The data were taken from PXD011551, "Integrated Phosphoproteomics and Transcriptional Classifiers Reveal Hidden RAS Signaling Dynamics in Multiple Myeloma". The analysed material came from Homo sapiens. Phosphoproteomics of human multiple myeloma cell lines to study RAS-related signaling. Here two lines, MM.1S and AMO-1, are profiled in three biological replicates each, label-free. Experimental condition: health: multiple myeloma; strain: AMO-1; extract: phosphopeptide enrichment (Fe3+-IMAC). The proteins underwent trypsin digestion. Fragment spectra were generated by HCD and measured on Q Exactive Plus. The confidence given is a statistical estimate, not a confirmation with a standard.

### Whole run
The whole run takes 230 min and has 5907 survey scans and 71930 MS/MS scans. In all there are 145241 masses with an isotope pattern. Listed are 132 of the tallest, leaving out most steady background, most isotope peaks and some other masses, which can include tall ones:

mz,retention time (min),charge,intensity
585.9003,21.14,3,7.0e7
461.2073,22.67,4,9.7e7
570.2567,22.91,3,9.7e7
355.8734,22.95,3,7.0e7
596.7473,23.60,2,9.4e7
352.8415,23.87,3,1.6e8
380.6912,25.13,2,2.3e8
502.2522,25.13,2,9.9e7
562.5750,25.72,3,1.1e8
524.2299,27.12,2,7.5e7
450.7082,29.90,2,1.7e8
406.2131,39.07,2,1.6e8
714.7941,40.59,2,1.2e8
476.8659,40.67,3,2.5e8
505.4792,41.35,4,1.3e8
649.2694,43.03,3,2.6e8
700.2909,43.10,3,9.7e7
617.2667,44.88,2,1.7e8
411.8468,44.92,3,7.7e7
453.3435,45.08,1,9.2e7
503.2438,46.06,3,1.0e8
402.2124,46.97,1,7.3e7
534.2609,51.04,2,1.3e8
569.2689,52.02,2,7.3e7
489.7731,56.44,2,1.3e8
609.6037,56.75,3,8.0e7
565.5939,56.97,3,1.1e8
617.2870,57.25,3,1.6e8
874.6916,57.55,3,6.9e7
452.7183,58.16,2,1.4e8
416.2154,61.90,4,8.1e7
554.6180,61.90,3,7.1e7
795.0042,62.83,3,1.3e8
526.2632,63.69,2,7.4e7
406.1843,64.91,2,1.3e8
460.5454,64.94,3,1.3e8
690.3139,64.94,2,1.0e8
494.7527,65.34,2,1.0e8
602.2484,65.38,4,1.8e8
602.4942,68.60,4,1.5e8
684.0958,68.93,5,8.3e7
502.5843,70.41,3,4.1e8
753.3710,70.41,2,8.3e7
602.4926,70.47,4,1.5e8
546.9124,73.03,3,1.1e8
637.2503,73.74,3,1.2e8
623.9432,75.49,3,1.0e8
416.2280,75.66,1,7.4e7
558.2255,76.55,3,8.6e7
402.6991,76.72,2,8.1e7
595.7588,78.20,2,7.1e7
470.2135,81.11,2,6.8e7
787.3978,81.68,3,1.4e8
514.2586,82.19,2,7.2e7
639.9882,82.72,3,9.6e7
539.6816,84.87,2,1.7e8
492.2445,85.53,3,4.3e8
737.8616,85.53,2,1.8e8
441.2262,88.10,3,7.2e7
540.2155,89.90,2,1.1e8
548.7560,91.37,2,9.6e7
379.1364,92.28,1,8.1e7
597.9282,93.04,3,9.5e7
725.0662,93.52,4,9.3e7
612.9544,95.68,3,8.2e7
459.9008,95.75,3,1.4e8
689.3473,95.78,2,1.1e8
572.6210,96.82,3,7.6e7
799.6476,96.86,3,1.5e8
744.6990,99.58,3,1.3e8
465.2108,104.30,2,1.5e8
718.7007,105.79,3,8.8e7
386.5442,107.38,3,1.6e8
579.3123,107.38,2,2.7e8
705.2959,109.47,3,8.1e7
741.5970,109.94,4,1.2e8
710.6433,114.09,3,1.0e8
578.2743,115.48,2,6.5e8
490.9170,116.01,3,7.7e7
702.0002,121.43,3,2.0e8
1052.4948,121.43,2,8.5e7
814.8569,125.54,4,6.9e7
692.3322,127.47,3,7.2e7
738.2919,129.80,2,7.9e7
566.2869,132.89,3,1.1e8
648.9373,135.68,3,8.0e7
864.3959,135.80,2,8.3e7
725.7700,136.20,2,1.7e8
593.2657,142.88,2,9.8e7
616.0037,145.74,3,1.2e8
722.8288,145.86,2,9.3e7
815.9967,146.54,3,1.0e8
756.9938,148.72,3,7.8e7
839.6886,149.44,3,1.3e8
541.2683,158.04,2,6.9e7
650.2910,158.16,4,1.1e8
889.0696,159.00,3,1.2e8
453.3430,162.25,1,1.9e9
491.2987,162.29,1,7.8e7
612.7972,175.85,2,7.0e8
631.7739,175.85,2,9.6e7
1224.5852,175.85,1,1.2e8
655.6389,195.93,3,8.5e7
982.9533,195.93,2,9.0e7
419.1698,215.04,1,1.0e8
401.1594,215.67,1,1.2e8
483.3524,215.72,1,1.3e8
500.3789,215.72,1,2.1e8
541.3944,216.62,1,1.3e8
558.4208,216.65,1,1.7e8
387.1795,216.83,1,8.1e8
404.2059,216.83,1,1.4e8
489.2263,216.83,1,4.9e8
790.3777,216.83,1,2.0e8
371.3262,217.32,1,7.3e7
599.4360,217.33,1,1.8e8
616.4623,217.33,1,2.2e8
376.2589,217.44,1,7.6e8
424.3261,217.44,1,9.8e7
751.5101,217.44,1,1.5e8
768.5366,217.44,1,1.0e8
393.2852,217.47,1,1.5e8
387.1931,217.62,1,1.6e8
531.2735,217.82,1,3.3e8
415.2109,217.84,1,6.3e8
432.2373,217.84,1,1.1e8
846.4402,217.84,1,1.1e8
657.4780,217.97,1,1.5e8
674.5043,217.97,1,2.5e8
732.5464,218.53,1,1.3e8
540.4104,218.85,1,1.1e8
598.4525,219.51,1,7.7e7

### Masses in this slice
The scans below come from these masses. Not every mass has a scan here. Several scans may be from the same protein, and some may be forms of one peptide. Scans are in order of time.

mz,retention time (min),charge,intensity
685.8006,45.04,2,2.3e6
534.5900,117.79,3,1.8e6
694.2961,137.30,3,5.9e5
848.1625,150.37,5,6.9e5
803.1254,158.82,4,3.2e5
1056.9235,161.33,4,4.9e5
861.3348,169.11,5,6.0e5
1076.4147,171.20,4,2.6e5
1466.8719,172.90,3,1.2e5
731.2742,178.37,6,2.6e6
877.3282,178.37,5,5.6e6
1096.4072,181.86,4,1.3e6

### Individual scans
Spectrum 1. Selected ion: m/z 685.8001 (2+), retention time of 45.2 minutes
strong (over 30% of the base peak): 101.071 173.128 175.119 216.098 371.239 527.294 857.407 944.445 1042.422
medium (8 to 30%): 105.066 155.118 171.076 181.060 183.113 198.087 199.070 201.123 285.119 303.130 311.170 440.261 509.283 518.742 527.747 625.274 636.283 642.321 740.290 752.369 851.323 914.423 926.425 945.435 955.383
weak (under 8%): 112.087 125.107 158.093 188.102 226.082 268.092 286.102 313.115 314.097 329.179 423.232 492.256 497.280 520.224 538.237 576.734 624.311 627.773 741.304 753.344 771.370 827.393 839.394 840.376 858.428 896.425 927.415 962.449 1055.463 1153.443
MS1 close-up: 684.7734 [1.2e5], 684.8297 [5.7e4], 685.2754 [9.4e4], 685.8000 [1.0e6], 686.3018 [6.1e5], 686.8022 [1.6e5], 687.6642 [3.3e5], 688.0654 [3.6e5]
Leading candidate: LSQSSQDSS(ph)PVR
Estimated confidence: almost certain, 99%
Protein: Histone acetyltransferase KAT7 (KAT7, O95251)
Peaks accounted for: 371.239 is y3, 101.071 is immonium Q, 175.119 is y1, 216.098 is int. SQ, 944.445 is y9-H3PO4, 527.294 is y5-H3PO4, 1042.422 is y9, 857.407 is y8-H3PO4, 173.128 is a2, 642.321 is y6-H3PO4, 740.290 is y6, 955.383 is y8, 625.274 is y5, 198.087 is int. SQ-H2O, 201.123 is b2, 311.170 is b3-H2O, 285.119 is int. SQS-H2O, 851.323 is y7-NH3, 303.130 is int. SQS, 183.113 is b2-H2O, 440.261 is y4-H3PO4, 576.734 is y10-H2O++, 329.179 is b3, 188.102 is int. SQ-CO, 538.237 is y4, 112.087 is immonium R-NH3, 520.224 is y4-H2O, 1153.443 is y10-NH3, 158.093 is y1-NH3

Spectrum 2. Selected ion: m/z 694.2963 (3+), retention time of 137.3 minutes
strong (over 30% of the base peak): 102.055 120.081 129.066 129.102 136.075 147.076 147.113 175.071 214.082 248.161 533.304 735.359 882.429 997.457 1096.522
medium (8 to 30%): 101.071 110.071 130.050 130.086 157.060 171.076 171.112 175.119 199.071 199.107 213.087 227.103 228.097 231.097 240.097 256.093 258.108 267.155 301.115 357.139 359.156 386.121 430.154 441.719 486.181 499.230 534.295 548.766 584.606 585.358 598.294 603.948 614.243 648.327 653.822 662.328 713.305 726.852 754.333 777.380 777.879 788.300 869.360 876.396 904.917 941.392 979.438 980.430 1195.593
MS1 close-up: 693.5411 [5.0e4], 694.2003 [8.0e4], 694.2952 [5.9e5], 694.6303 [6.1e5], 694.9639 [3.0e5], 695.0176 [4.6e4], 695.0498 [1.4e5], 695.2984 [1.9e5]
Leading candidate: SSGS(ph)ETEQVVDFSDRETK
Estimated confidence: highly likely, 95%
Protein: Histone acetyltransferase KAT7 (KAT7, O95251)
Peaks accounted for: 147.076 is a2, 997.457 is y8, 129.102 is y1-H2O, 1096.522 is y9, 882.429 is y7, 102.055 is immonium E, 175.071 is b2, 147.113 is y1, 248.161 is y2, 120.081 is immonium F, 735.359 is y6, 214.082 is b3-H2O, 533.304 is y4, 130.086 is y1-NH3, 441.719 is y7++, 157.060 is b2-H2O, 777.879 is y13++ isotope, 1195.593 is y10, 777.380 is y13++, 101.071 is immonium Q, 726.852 is y12++, 359.156 is int. TEQ, 904.917 is y16-H3PO4++, 653.822 is y11-NH3++, 548.766 is y9++, 231.097 is int. ET, 240.097 is int. EQ-H2O, 258.108 is int. EQ, 598.294 is y10++, 788.300 is b8-H3PO4, 980.430 is y8-NH3, 430.154 is b5-H3PO4, 499.230 is y8++, 301.115 is b4-H3PO4, 979.438 is y8-H2O, 662.328 is y11++, 213.087 is int. ET-H2O, 648.327 is y5, 267.155 is y4++, 876.396 is y15-H3PO4++

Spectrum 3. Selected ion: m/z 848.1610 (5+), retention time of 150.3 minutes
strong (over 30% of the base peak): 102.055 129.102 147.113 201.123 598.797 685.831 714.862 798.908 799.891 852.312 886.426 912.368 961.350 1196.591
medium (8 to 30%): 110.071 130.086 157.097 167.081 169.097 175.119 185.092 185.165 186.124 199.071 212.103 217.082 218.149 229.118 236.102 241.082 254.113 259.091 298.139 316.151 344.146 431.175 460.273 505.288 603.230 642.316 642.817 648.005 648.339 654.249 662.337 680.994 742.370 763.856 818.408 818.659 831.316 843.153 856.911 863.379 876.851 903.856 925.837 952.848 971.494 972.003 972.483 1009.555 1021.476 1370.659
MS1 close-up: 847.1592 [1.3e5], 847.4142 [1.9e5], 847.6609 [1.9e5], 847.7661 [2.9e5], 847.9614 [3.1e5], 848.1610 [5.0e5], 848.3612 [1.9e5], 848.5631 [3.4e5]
Leading candidate: NTADHDES(ph)PPRT(ph)PTGNAPSSESDIDISSPNVSHDESIAK via the M+2 peak
Estimated confidence: more likely than not, 70%
Next best: NTADHDES(ph)PPRTPT(ph)GNAPSSESDIDISSPNVSHDESIAK via the M+2 peak (less likely, 15%); anything else (less likely, 15%)
Protein: Histone acetyltransferase KAT7 (KAT7, O95251)
Peaks accounted for (best match): 129.102 is y1-H2O, 852.312 is b8-H3PO4, 799.891 is y15++, 102.055 is immonium E, 598.797 is y11++, 201.123 is y2-NH3, 912.368 is b17-H3PO4++, 961.350 is b17++, 685.831 is y13++, 1196.591 is y11, 147.113 is y1, 886.426 is y8, 229.118 is int. DI, 217.082 is int. SE, 642.817 is y12++ isotope, 876.851 is b16-H3PO4++, 742.370 is y14++, 218.149 is y2, 642.316 is y12++, 185.092 is int. PS, 212.103 is int. PN, 1370.659 is y13, 925.837 is b16++, 344.146 is int. DID, 298.139 is int. SDI-H2O, 431.175 is int. SDID, 110.071 is immonium H, 157.097 is int. PS-CO, 167.081 is int. PS-H2O, 662.337 is y6, 654.249 is b6, 130.086 is y1-NH3, 316.151 is int. SDI, 169.097 is int. AP, 952.848 is b17-NH3++, 199.071 is b2-NH3, 831.316 is b14-H2O++

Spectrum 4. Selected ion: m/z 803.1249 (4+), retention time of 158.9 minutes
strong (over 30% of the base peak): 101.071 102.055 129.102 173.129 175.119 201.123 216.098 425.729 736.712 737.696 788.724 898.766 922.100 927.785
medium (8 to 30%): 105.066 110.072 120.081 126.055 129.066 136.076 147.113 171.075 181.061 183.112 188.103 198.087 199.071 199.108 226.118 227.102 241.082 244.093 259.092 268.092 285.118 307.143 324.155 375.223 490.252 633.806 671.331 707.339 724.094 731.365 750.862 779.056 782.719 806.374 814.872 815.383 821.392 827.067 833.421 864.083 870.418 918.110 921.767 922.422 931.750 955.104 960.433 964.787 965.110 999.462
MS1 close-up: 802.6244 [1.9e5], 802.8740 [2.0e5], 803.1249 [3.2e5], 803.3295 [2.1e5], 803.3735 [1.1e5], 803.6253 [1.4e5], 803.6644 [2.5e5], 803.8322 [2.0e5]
Leading candidate: LSQSSQDSS(ph)PVRNLQSFGTEEPAYSTRR via the M+2 peak
Estimated confidence: less likely, 35%
Next best: LSQSS(ph)QDSSPVRNLQSFGTEEPAYSTRR via the M+2 peak (less likely, 20%); LSQS(ph)SQDSSPVRNLQSFGTEEPAYSTRR via the M+2 peak (less likely, 20%); LSQSSQDS(ph)SPVRNLQSFGTEEPAYSTRR via the M+2 peak (less likely, 10%); anything else (less likely, 15%)
Protein: Histone acetyltransferase KAT7 (KAT7, O95251)
Peaks accounted for (best match): 425.729 is y7++, 101.071 is immonium Q, 175.119 is y1, 736.712 is y19+++, 102.055 is immonium E, 173.129 is a2, 201.123 is b2, 136.076 is immonium Y, 750.862 is y13++, 490.252 is y8++, 183.112 is b2-H2O, 960.433 is y25+++, 120.081 is immonium F, 814.872 is y14++, 707.339 is y12++, 833.421 is y7-NH3, 821.392 is y21+++, 633.806 is y11++, 671.331 is y17+++, 806.374 is y14-NH3++

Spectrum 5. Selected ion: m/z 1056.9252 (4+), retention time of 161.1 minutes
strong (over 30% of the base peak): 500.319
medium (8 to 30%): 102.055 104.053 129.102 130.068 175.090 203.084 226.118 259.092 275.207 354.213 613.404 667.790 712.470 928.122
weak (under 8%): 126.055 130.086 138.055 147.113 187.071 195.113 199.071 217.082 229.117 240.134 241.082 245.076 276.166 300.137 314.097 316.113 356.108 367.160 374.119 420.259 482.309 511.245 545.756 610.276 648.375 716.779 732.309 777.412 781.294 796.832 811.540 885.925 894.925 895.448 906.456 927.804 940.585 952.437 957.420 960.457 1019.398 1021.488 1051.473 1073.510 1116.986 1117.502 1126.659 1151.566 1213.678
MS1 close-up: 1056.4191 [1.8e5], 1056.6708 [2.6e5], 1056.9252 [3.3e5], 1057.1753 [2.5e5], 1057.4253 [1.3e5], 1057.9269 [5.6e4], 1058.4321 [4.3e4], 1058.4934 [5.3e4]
Leading candidate: MAPPPKEVEEDS(ph)EDEEMS(ph)EDEEDDSSGEEVVIPQKK via the M+2 peak
Estimated confidence: more likely than not, 80%
Next best: MAPPPKEVEEDS(ph)EDEEMSEDEEDDS(ph)SGEEVVIPQKK via the M+2 peak (less likely, 10%)
Protein: Nucleolin (NCL, P19338)
Peaks accounted for (best match): 500.319 is y4, 175.090 is a2, 613.404 is y5, 712.470 is y6, 203.084 is b2, 354.213 is int. PQK, 104.053 is immonium M, 226.118 is int. PQ, 275.207 is y2, 102.055 is immonium E, 129.102 is y1-H2O, 259.092 is int. EE, 811.540 is y7, 245.076 is int. ED, 241.082 is int. EE-H2O, 1116.986 is y20-H3PO4++, 940.585 is y8, 147.113 is y1, 187.071 is int. GE, 1051.473 is y19-H3PO4++, 648.375 is int. PPPKEV, 482.309 is y4-H2O, 374.119 is int. EED, 420.259 is int. PPPK, 952.437 is y17++, 894.925 is y16++, 229.117 is int. EV, 195.113 is int. PP, 356.108 is int. EED-H2O, 316.113 is int. GEE, 130.086 is y1-NH3, 885.925 is y16-H2O++, 300.137 is b3, 1213.678 is y11, 217.082 is int. ED-CO

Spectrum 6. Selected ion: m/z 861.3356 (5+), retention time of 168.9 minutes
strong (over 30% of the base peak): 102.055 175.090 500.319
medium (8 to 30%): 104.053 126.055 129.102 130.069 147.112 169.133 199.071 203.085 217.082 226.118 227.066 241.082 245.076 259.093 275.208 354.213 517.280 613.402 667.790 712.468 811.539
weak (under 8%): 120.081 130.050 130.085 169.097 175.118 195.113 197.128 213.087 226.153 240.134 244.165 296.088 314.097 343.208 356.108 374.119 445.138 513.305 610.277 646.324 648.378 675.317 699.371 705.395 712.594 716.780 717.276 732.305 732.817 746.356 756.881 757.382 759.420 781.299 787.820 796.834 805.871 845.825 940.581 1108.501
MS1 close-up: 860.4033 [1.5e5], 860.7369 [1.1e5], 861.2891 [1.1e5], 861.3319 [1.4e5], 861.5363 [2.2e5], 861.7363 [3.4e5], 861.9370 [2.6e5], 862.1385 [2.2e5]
Leading candidate: MAPPPKEVEEDS(ph)EDEEMS(ph)EDEEDDS(ph)SGEEVVIPQKK
Estimated confidence: about even, 40%
Next best: MAPPPKEVEEDS(ph)EDEEMS(ph)EDEEDDSS(ph)GEEVVIPQKK (less likely, 30%); anything else (less likely, 30%)
Protein: Nucleolin (NCL, P19338), if the peptide is right
Peaks accounted for (best match): 500.319 is y4, 175.090 is a2, 102.055 is immonium E, 613.402 is y5, 104.053 is immonium M, 203.085 is b2, 129.102 is y1-H2O, 712.468 is y6, 354.213 is int. PQK, 275.208 is y2, 147.112 is y1, 811.539 is y7, 374.119 is int. EED, 356.108 is int. EED-H2O, 699.371 is y13-H3PO4++, 757.382 is y14-H3PO4++ isotope, 940.581 is y8, 756.881 is y14-H3PO4++, 805.871 is y14++, 130.085 is y1-NH3

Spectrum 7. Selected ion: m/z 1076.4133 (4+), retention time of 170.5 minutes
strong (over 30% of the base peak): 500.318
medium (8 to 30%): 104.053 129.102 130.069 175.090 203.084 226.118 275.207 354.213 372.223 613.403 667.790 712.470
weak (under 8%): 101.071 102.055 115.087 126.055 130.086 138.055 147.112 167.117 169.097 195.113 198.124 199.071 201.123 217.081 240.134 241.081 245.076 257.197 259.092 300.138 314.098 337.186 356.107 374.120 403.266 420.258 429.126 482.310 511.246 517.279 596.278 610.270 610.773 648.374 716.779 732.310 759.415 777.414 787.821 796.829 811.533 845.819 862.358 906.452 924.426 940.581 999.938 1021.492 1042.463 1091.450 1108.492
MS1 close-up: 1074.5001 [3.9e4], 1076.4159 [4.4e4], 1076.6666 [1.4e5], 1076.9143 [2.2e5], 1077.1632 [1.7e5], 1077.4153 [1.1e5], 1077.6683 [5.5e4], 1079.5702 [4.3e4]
Leading candidate: MAPPPKEVEEDS(ph)EDEEMS(ph)EDEEDDSS(ph)GEEVVIPQKK
Estimated confidence: less likely, 30%
Next best: MAPPPKEVEEDS(ph)EDEEMS(ph)EDEEDDS(ph)SGEEVVIPQKK (less likely, 25%); MAPPPKEVEEDS(ph)EDEEMSEDEEDDS(ph)S(ph)GEEVVIPQKK (less likely, 20%); MAPPPKEVEEDSEDEEMS(ph)EDEEDDS(ph)S(ph)GEEVVIPQKK (less likely, 5%); anything else (less likely, 20%)
Protein: Nucleolin (NCL, P19338), if the peptide is right
Peaks accounted for (best match): 500.318 is y4, 175.090 is a2, 613.403 is y5, 226.118 is int. PQ, 129.102 is y1-H2O, 203.084 is b2, 354.213 is int. PQK, 104.053 is immonium M, 275.207 is y2, 712.470 is y6, 102.055 is immonium E, 245.076 is int. ED, 259.092 is int. EE, 147.112 is y1, 374.120 is int. EED, 482.310 is y4-H2O, 648.374 is int. PPPKEV, 241.081 is int. EE-H2O, 811.533 is y7, 195.113 is int. PP, 940.581 is y8, 257.197 is y2-H2O, 217.081 is int. ED-CO, 169.097 is int. AP, 356.107 is int. EED-H2O, 130.086 is y1-NH3, 300.138 is b3, 420.258 is int. PPPK, 198.124 is int. PQ-CO, 1091.450 is y19-H3PO4++, 167.117 is int. PP-CO, 403.266 is y3, 101.071 is immonium Q

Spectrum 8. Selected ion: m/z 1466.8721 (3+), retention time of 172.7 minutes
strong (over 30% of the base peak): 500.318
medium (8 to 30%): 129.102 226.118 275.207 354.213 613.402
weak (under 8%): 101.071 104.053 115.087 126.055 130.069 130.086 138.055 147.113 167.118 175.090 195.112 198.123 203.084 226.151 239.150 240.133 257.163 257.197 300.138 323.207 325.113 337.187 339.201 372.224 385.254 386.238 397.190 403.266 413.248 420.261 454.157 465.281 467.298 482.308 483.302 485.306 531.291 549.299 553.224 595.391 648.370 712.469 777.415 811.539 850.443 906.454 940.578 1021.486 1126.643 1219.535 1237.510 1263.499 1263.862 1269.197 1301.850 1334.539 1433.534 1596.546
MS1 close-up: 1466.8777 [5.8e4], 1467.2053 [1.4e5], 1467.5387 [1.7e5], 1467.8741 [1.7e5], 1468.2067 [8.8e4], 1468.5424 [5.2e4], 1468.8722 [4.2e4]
Leading candidate: MAPPPKEVEEDS(ph)EDEEM(ox)S(ph)EDEEDDS(ph)S(ph)GEEVVIPQKK
Estimated confidence: more likely than not, 70%
Next best: anything else (less likely, 30%)
Protein: Nucleolin (NCL, P19338), if the peptide is right
Peaks accounted for: 500.318 is y4, 226.118 is int. PQ, 613.402 is y5, 275.207 is y2, 354.213 is int. PQK, 129.102 is y1-H2O, 712.469 is y6, 482.308 is y4-H2O, 257.197 is y2-H2O, 175.090 is a2, 203.084 is b2, 648.370 is int. PPPKEV, 147.113 is y1, 811.539 is y7, 198.123 is int. PQ-CO, 386.238 is y3-NH3, 403.266 is y3, 300.138 is b3, 420.261 is int. PPPK, 323.207 is int. PPK, 104.053 is immonium M, 385.254 is y3-H2O, 130.086 is y1-NH3, 467.298 is int. IPQK, 397.190 is b4, 549.299 is int. PPPKE, 940.578 is y8, 257.163 is int. QK, 195.112 is int. PP, 850.443 is b8, 167.118 is int. PP-CO, 101.071 is immonium Q, 339.201 is int. IPQ, 1126.643 is y10

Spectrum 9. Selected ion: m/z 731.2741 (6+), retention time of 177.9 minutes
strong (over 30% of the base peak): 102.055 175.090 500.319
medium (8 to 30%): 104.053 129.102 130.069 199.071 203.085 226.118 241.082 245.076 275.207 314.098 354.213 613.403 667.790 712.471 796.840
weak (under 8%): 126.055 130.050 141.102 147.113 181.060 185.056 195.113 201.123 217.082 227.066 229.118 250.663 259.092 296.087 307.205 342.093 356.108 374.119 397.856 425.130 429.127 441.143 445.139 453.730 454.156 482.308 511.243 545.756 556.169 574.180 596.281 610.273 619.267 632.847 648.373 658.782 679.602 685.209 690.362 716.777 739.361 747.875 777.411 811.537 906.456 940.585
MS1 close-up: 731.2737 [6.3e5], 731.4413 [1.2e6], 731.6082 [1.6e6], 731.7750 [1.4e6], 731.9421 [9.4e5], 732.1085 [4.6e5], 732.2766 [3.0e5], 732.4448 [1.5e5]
Leading candidate: MAPPPKEVEEDS(ph)EDEEMS(ph)EDEEDDS(ph)S(ph)GEEVVIPQKK
Estimated confidence: about even, 60%
Next best: anything else (about even, 40%)
Protein: Nucleolin (NCL, P19338), if the peptide is right
Peaks accounted for: 500.319 is y4, 175.090 is a2, 102.055 is immonium E, 104.053 is immonium M, 613.403 is y5, 203.085 is b2, 226.118 is int. PQ, 712.471 is y6, 245.076 is int. ED, 275.207 is y2, 354.213 is int. PQK, 241.082 is int. EE-H2O, 129.102 is y1-H2O, 259.092 is int. EE, 250.663 is y4++, 227.066 is int. ED-H2O, 217.082 is int. ED-CO, 195.113 is int. PP, 811.537 is y7, 356.108 is int. EED-H2O, 147.113 is y1, 482.308 is y4-H2O, 374.119 is int. EED, 940.585 is y8, 648.373 is int. PPPKEV, 201.123 is int. EV-CO, 229.118 is int. EV, 307.205 is y5++

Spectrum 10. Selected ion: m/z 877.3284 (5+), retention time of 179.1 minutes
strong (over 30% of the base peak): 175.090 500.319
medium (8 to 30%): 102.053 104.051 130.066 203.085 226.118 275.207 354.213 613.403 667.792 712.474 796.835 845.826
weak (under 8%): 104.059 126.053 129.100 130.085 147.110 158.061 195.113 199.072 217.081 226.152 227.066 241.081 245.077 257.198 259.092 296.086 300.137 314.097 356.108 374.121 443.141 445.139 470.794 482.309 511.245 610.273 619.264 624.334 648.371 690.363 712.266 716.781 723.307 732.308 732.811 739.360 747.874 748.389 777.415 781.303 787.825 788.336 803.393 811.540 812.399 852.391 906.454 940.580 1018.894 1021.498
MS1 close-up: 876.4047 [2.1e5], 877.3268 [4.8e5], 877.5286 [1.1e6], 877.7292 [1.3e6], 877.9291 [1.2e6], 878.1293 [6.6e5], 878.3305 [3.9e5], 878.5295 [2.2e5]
Leading candidate: MAPPPKEVEEDS(ph)EDEEMS(ph)EDEEDDS(ph)S(ph)GEEVVIPQKK
Estimated confidence: about even, 60%
Next best: anything else (about even, 40%)
Protein: Nucleolin (NCL, P19338), if the peptide is right
Peaks accounted for: 500.319 is y4, 175.090 is a2, 613.403 is y5, 203.085 is b2, 104.051 is immonium M, 712.474 is y6, 102.053 is immonium E, 226.118 is int. PQ, 354.213 is int. PQK, 275.207 is y2, 245.077 is int. ED, 811.540 is y7, 241.081 is int. EE-H2O, 259.092 is int. EE, 147.110 is y1, 356.108 is int. EED-H2O, 940.580 is y8, 648.371 is int. PPPKEV, 482.309 is y4-H2O, 374.121 is int. EED, 788.336 is y13++, 195.113 is int. PP, 217.081 is int. ED-CO, 470.794 is y8++, 300.137 is b3, 130.085 is y1-NH3, 257.198 is y2-H2O, 227.066 is int. ED-H2O

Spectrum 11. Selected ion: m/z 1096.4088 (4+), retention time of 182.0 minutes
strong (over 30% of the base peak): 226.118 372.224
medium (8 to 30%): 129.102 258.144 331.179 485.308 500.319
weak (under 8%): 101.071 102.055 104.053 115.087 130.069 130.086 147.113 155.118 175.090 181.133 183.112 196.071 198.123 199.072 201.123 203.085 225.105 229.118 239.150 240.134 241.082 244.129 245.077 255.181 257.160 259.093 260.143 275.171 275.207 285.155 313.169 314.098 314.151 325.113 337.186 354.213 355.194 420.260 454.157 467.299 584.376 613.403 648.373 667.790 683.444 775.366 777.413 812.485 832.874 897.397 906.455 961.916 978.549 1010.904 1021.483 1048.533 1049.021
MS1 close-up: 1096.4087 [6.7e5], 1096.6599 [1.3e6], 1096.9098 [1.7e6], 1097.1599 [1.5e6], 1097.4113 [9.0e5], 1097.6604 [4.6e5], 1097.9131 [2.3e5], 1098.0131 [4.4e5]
Leading candidate: KMAPPPKEVEEDS(ph)EDEEMS(ph)EDEEDDS(ph)S(ph)GEEVVIPQK
Estimated confidence: more likely than not, 80%
Next best: anything else (less likely, 20%)
Protein: Nucleolin (NCL, P19338), if the peptide is right
Peaks accounted for: 372.224 is y3, 226.118 is int. PQ, 485.308 is y4, 129.102 is y1-H2O, 331.179 is b3, 258.144 is y2-NH3, 275.171 is y2, 198.123 is int. PQ-CO, 584.376 is y5, 354.213 is y3-H2O, 257.160 is y2-H2O, 147.113 is y1, 175.090 is int. MA-CO, 102.055 is immonium E, 683.444 is y6, 104.053 is immonium M, 259.093 is int. EE, 812.485 is y7, 130.086 is y1-NH3, 961.916 is b17-H3PO4++, 203.085 is int. MA, 229.118 is int. EV, 313.169 is b3-H2O, 201.123 is int. EV-CO, 1010.904 is b17++, 648.373 is int. PPPKEV, 245.077 is int. ED, 467.299 is y4-H2O, 241.082 is int. EE-H2O, 260.143 is b2, 897.397 is b16-H3PO4++, 355.194 is y3-NH3, 314.151 is b3-NH3, 420.260 is int. PPPK, 775.366 is b14-H3PO4++, 832.874 is b15-H3PO4++, 101.071 is immonium Q, 978.549 is b9

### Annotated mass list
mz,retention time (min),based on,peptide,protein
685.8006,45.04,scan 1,LSQSSQDSS(ph)PVR,KAT7
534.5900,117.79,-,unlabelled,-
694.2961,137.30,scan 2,SSGS(ph)ETEQVVDFSDRETK,KAT7
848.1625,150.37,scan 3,NTADHDES(ph)PPRT(ph)PTGNAPSSESDIDISSPNVSHDESIAK via the M+2 peak (site uncertain),KAT7
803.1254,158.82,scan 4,LSQSSQDSS(ph)PVRNLQSFGTEEPAYSTRR via the M+2 peak (site uncertain),KAT7
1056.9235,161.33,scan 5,MAPPPKEVEEDS(ph)EDEEMS(ph)EDEEDDSSGEEVVIPQKK via the M+2 peak (site uncertain),NCL
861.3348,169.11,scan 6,MAPPPKEVEEDS(ph)EDEEMS(ph)EDEEDDS(ph)SGEEVVIPQKK (only a guess),"NCL, if the peptide is right"
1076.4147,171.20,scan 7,MAPPPKEVEEDS(ph)EDEEMS(ph)EDEEDDSS(ph)GEEVVIPQKK (only a guess),"NCL, if the peptide is right"
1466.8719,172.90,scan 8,MAPPPKEVEEDS(ph)EDEEM(ox)S(ph)EDEEDDS(ph)S(ph)GEEVVIPQKK (uncertain),"NCL, if the peptide is right"
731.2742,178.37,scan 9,MAPPPKEVEEDS(ph)EDEEMS(ph)EDEEDDS(ph)S(ph)GEEVVIPQKK (uncertain),"NCL, if the peptide is right"
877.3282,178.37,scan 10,MAPPPKEVEEDS(ph)EDEEMS(ph)EDEEDDS(ph)S(ph)GEEVVIPQKK (uncertain),"NCL, if the peptide is right"
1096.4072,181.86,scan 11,KMAPPPKEVEEDS(ph)EDEEMS(ph)EDEEDDS(ph)S(ph)GEEVVIPQK (uncertain),"NCL, if the peptide is right"

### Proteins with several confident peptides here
- Scans 1, 2, 3 and 4: 4 peptides of Histone acetyltransferase KAT7 (KAT7, O95251). These scans cover residues 49-76 and 99-155 of its 611 residues.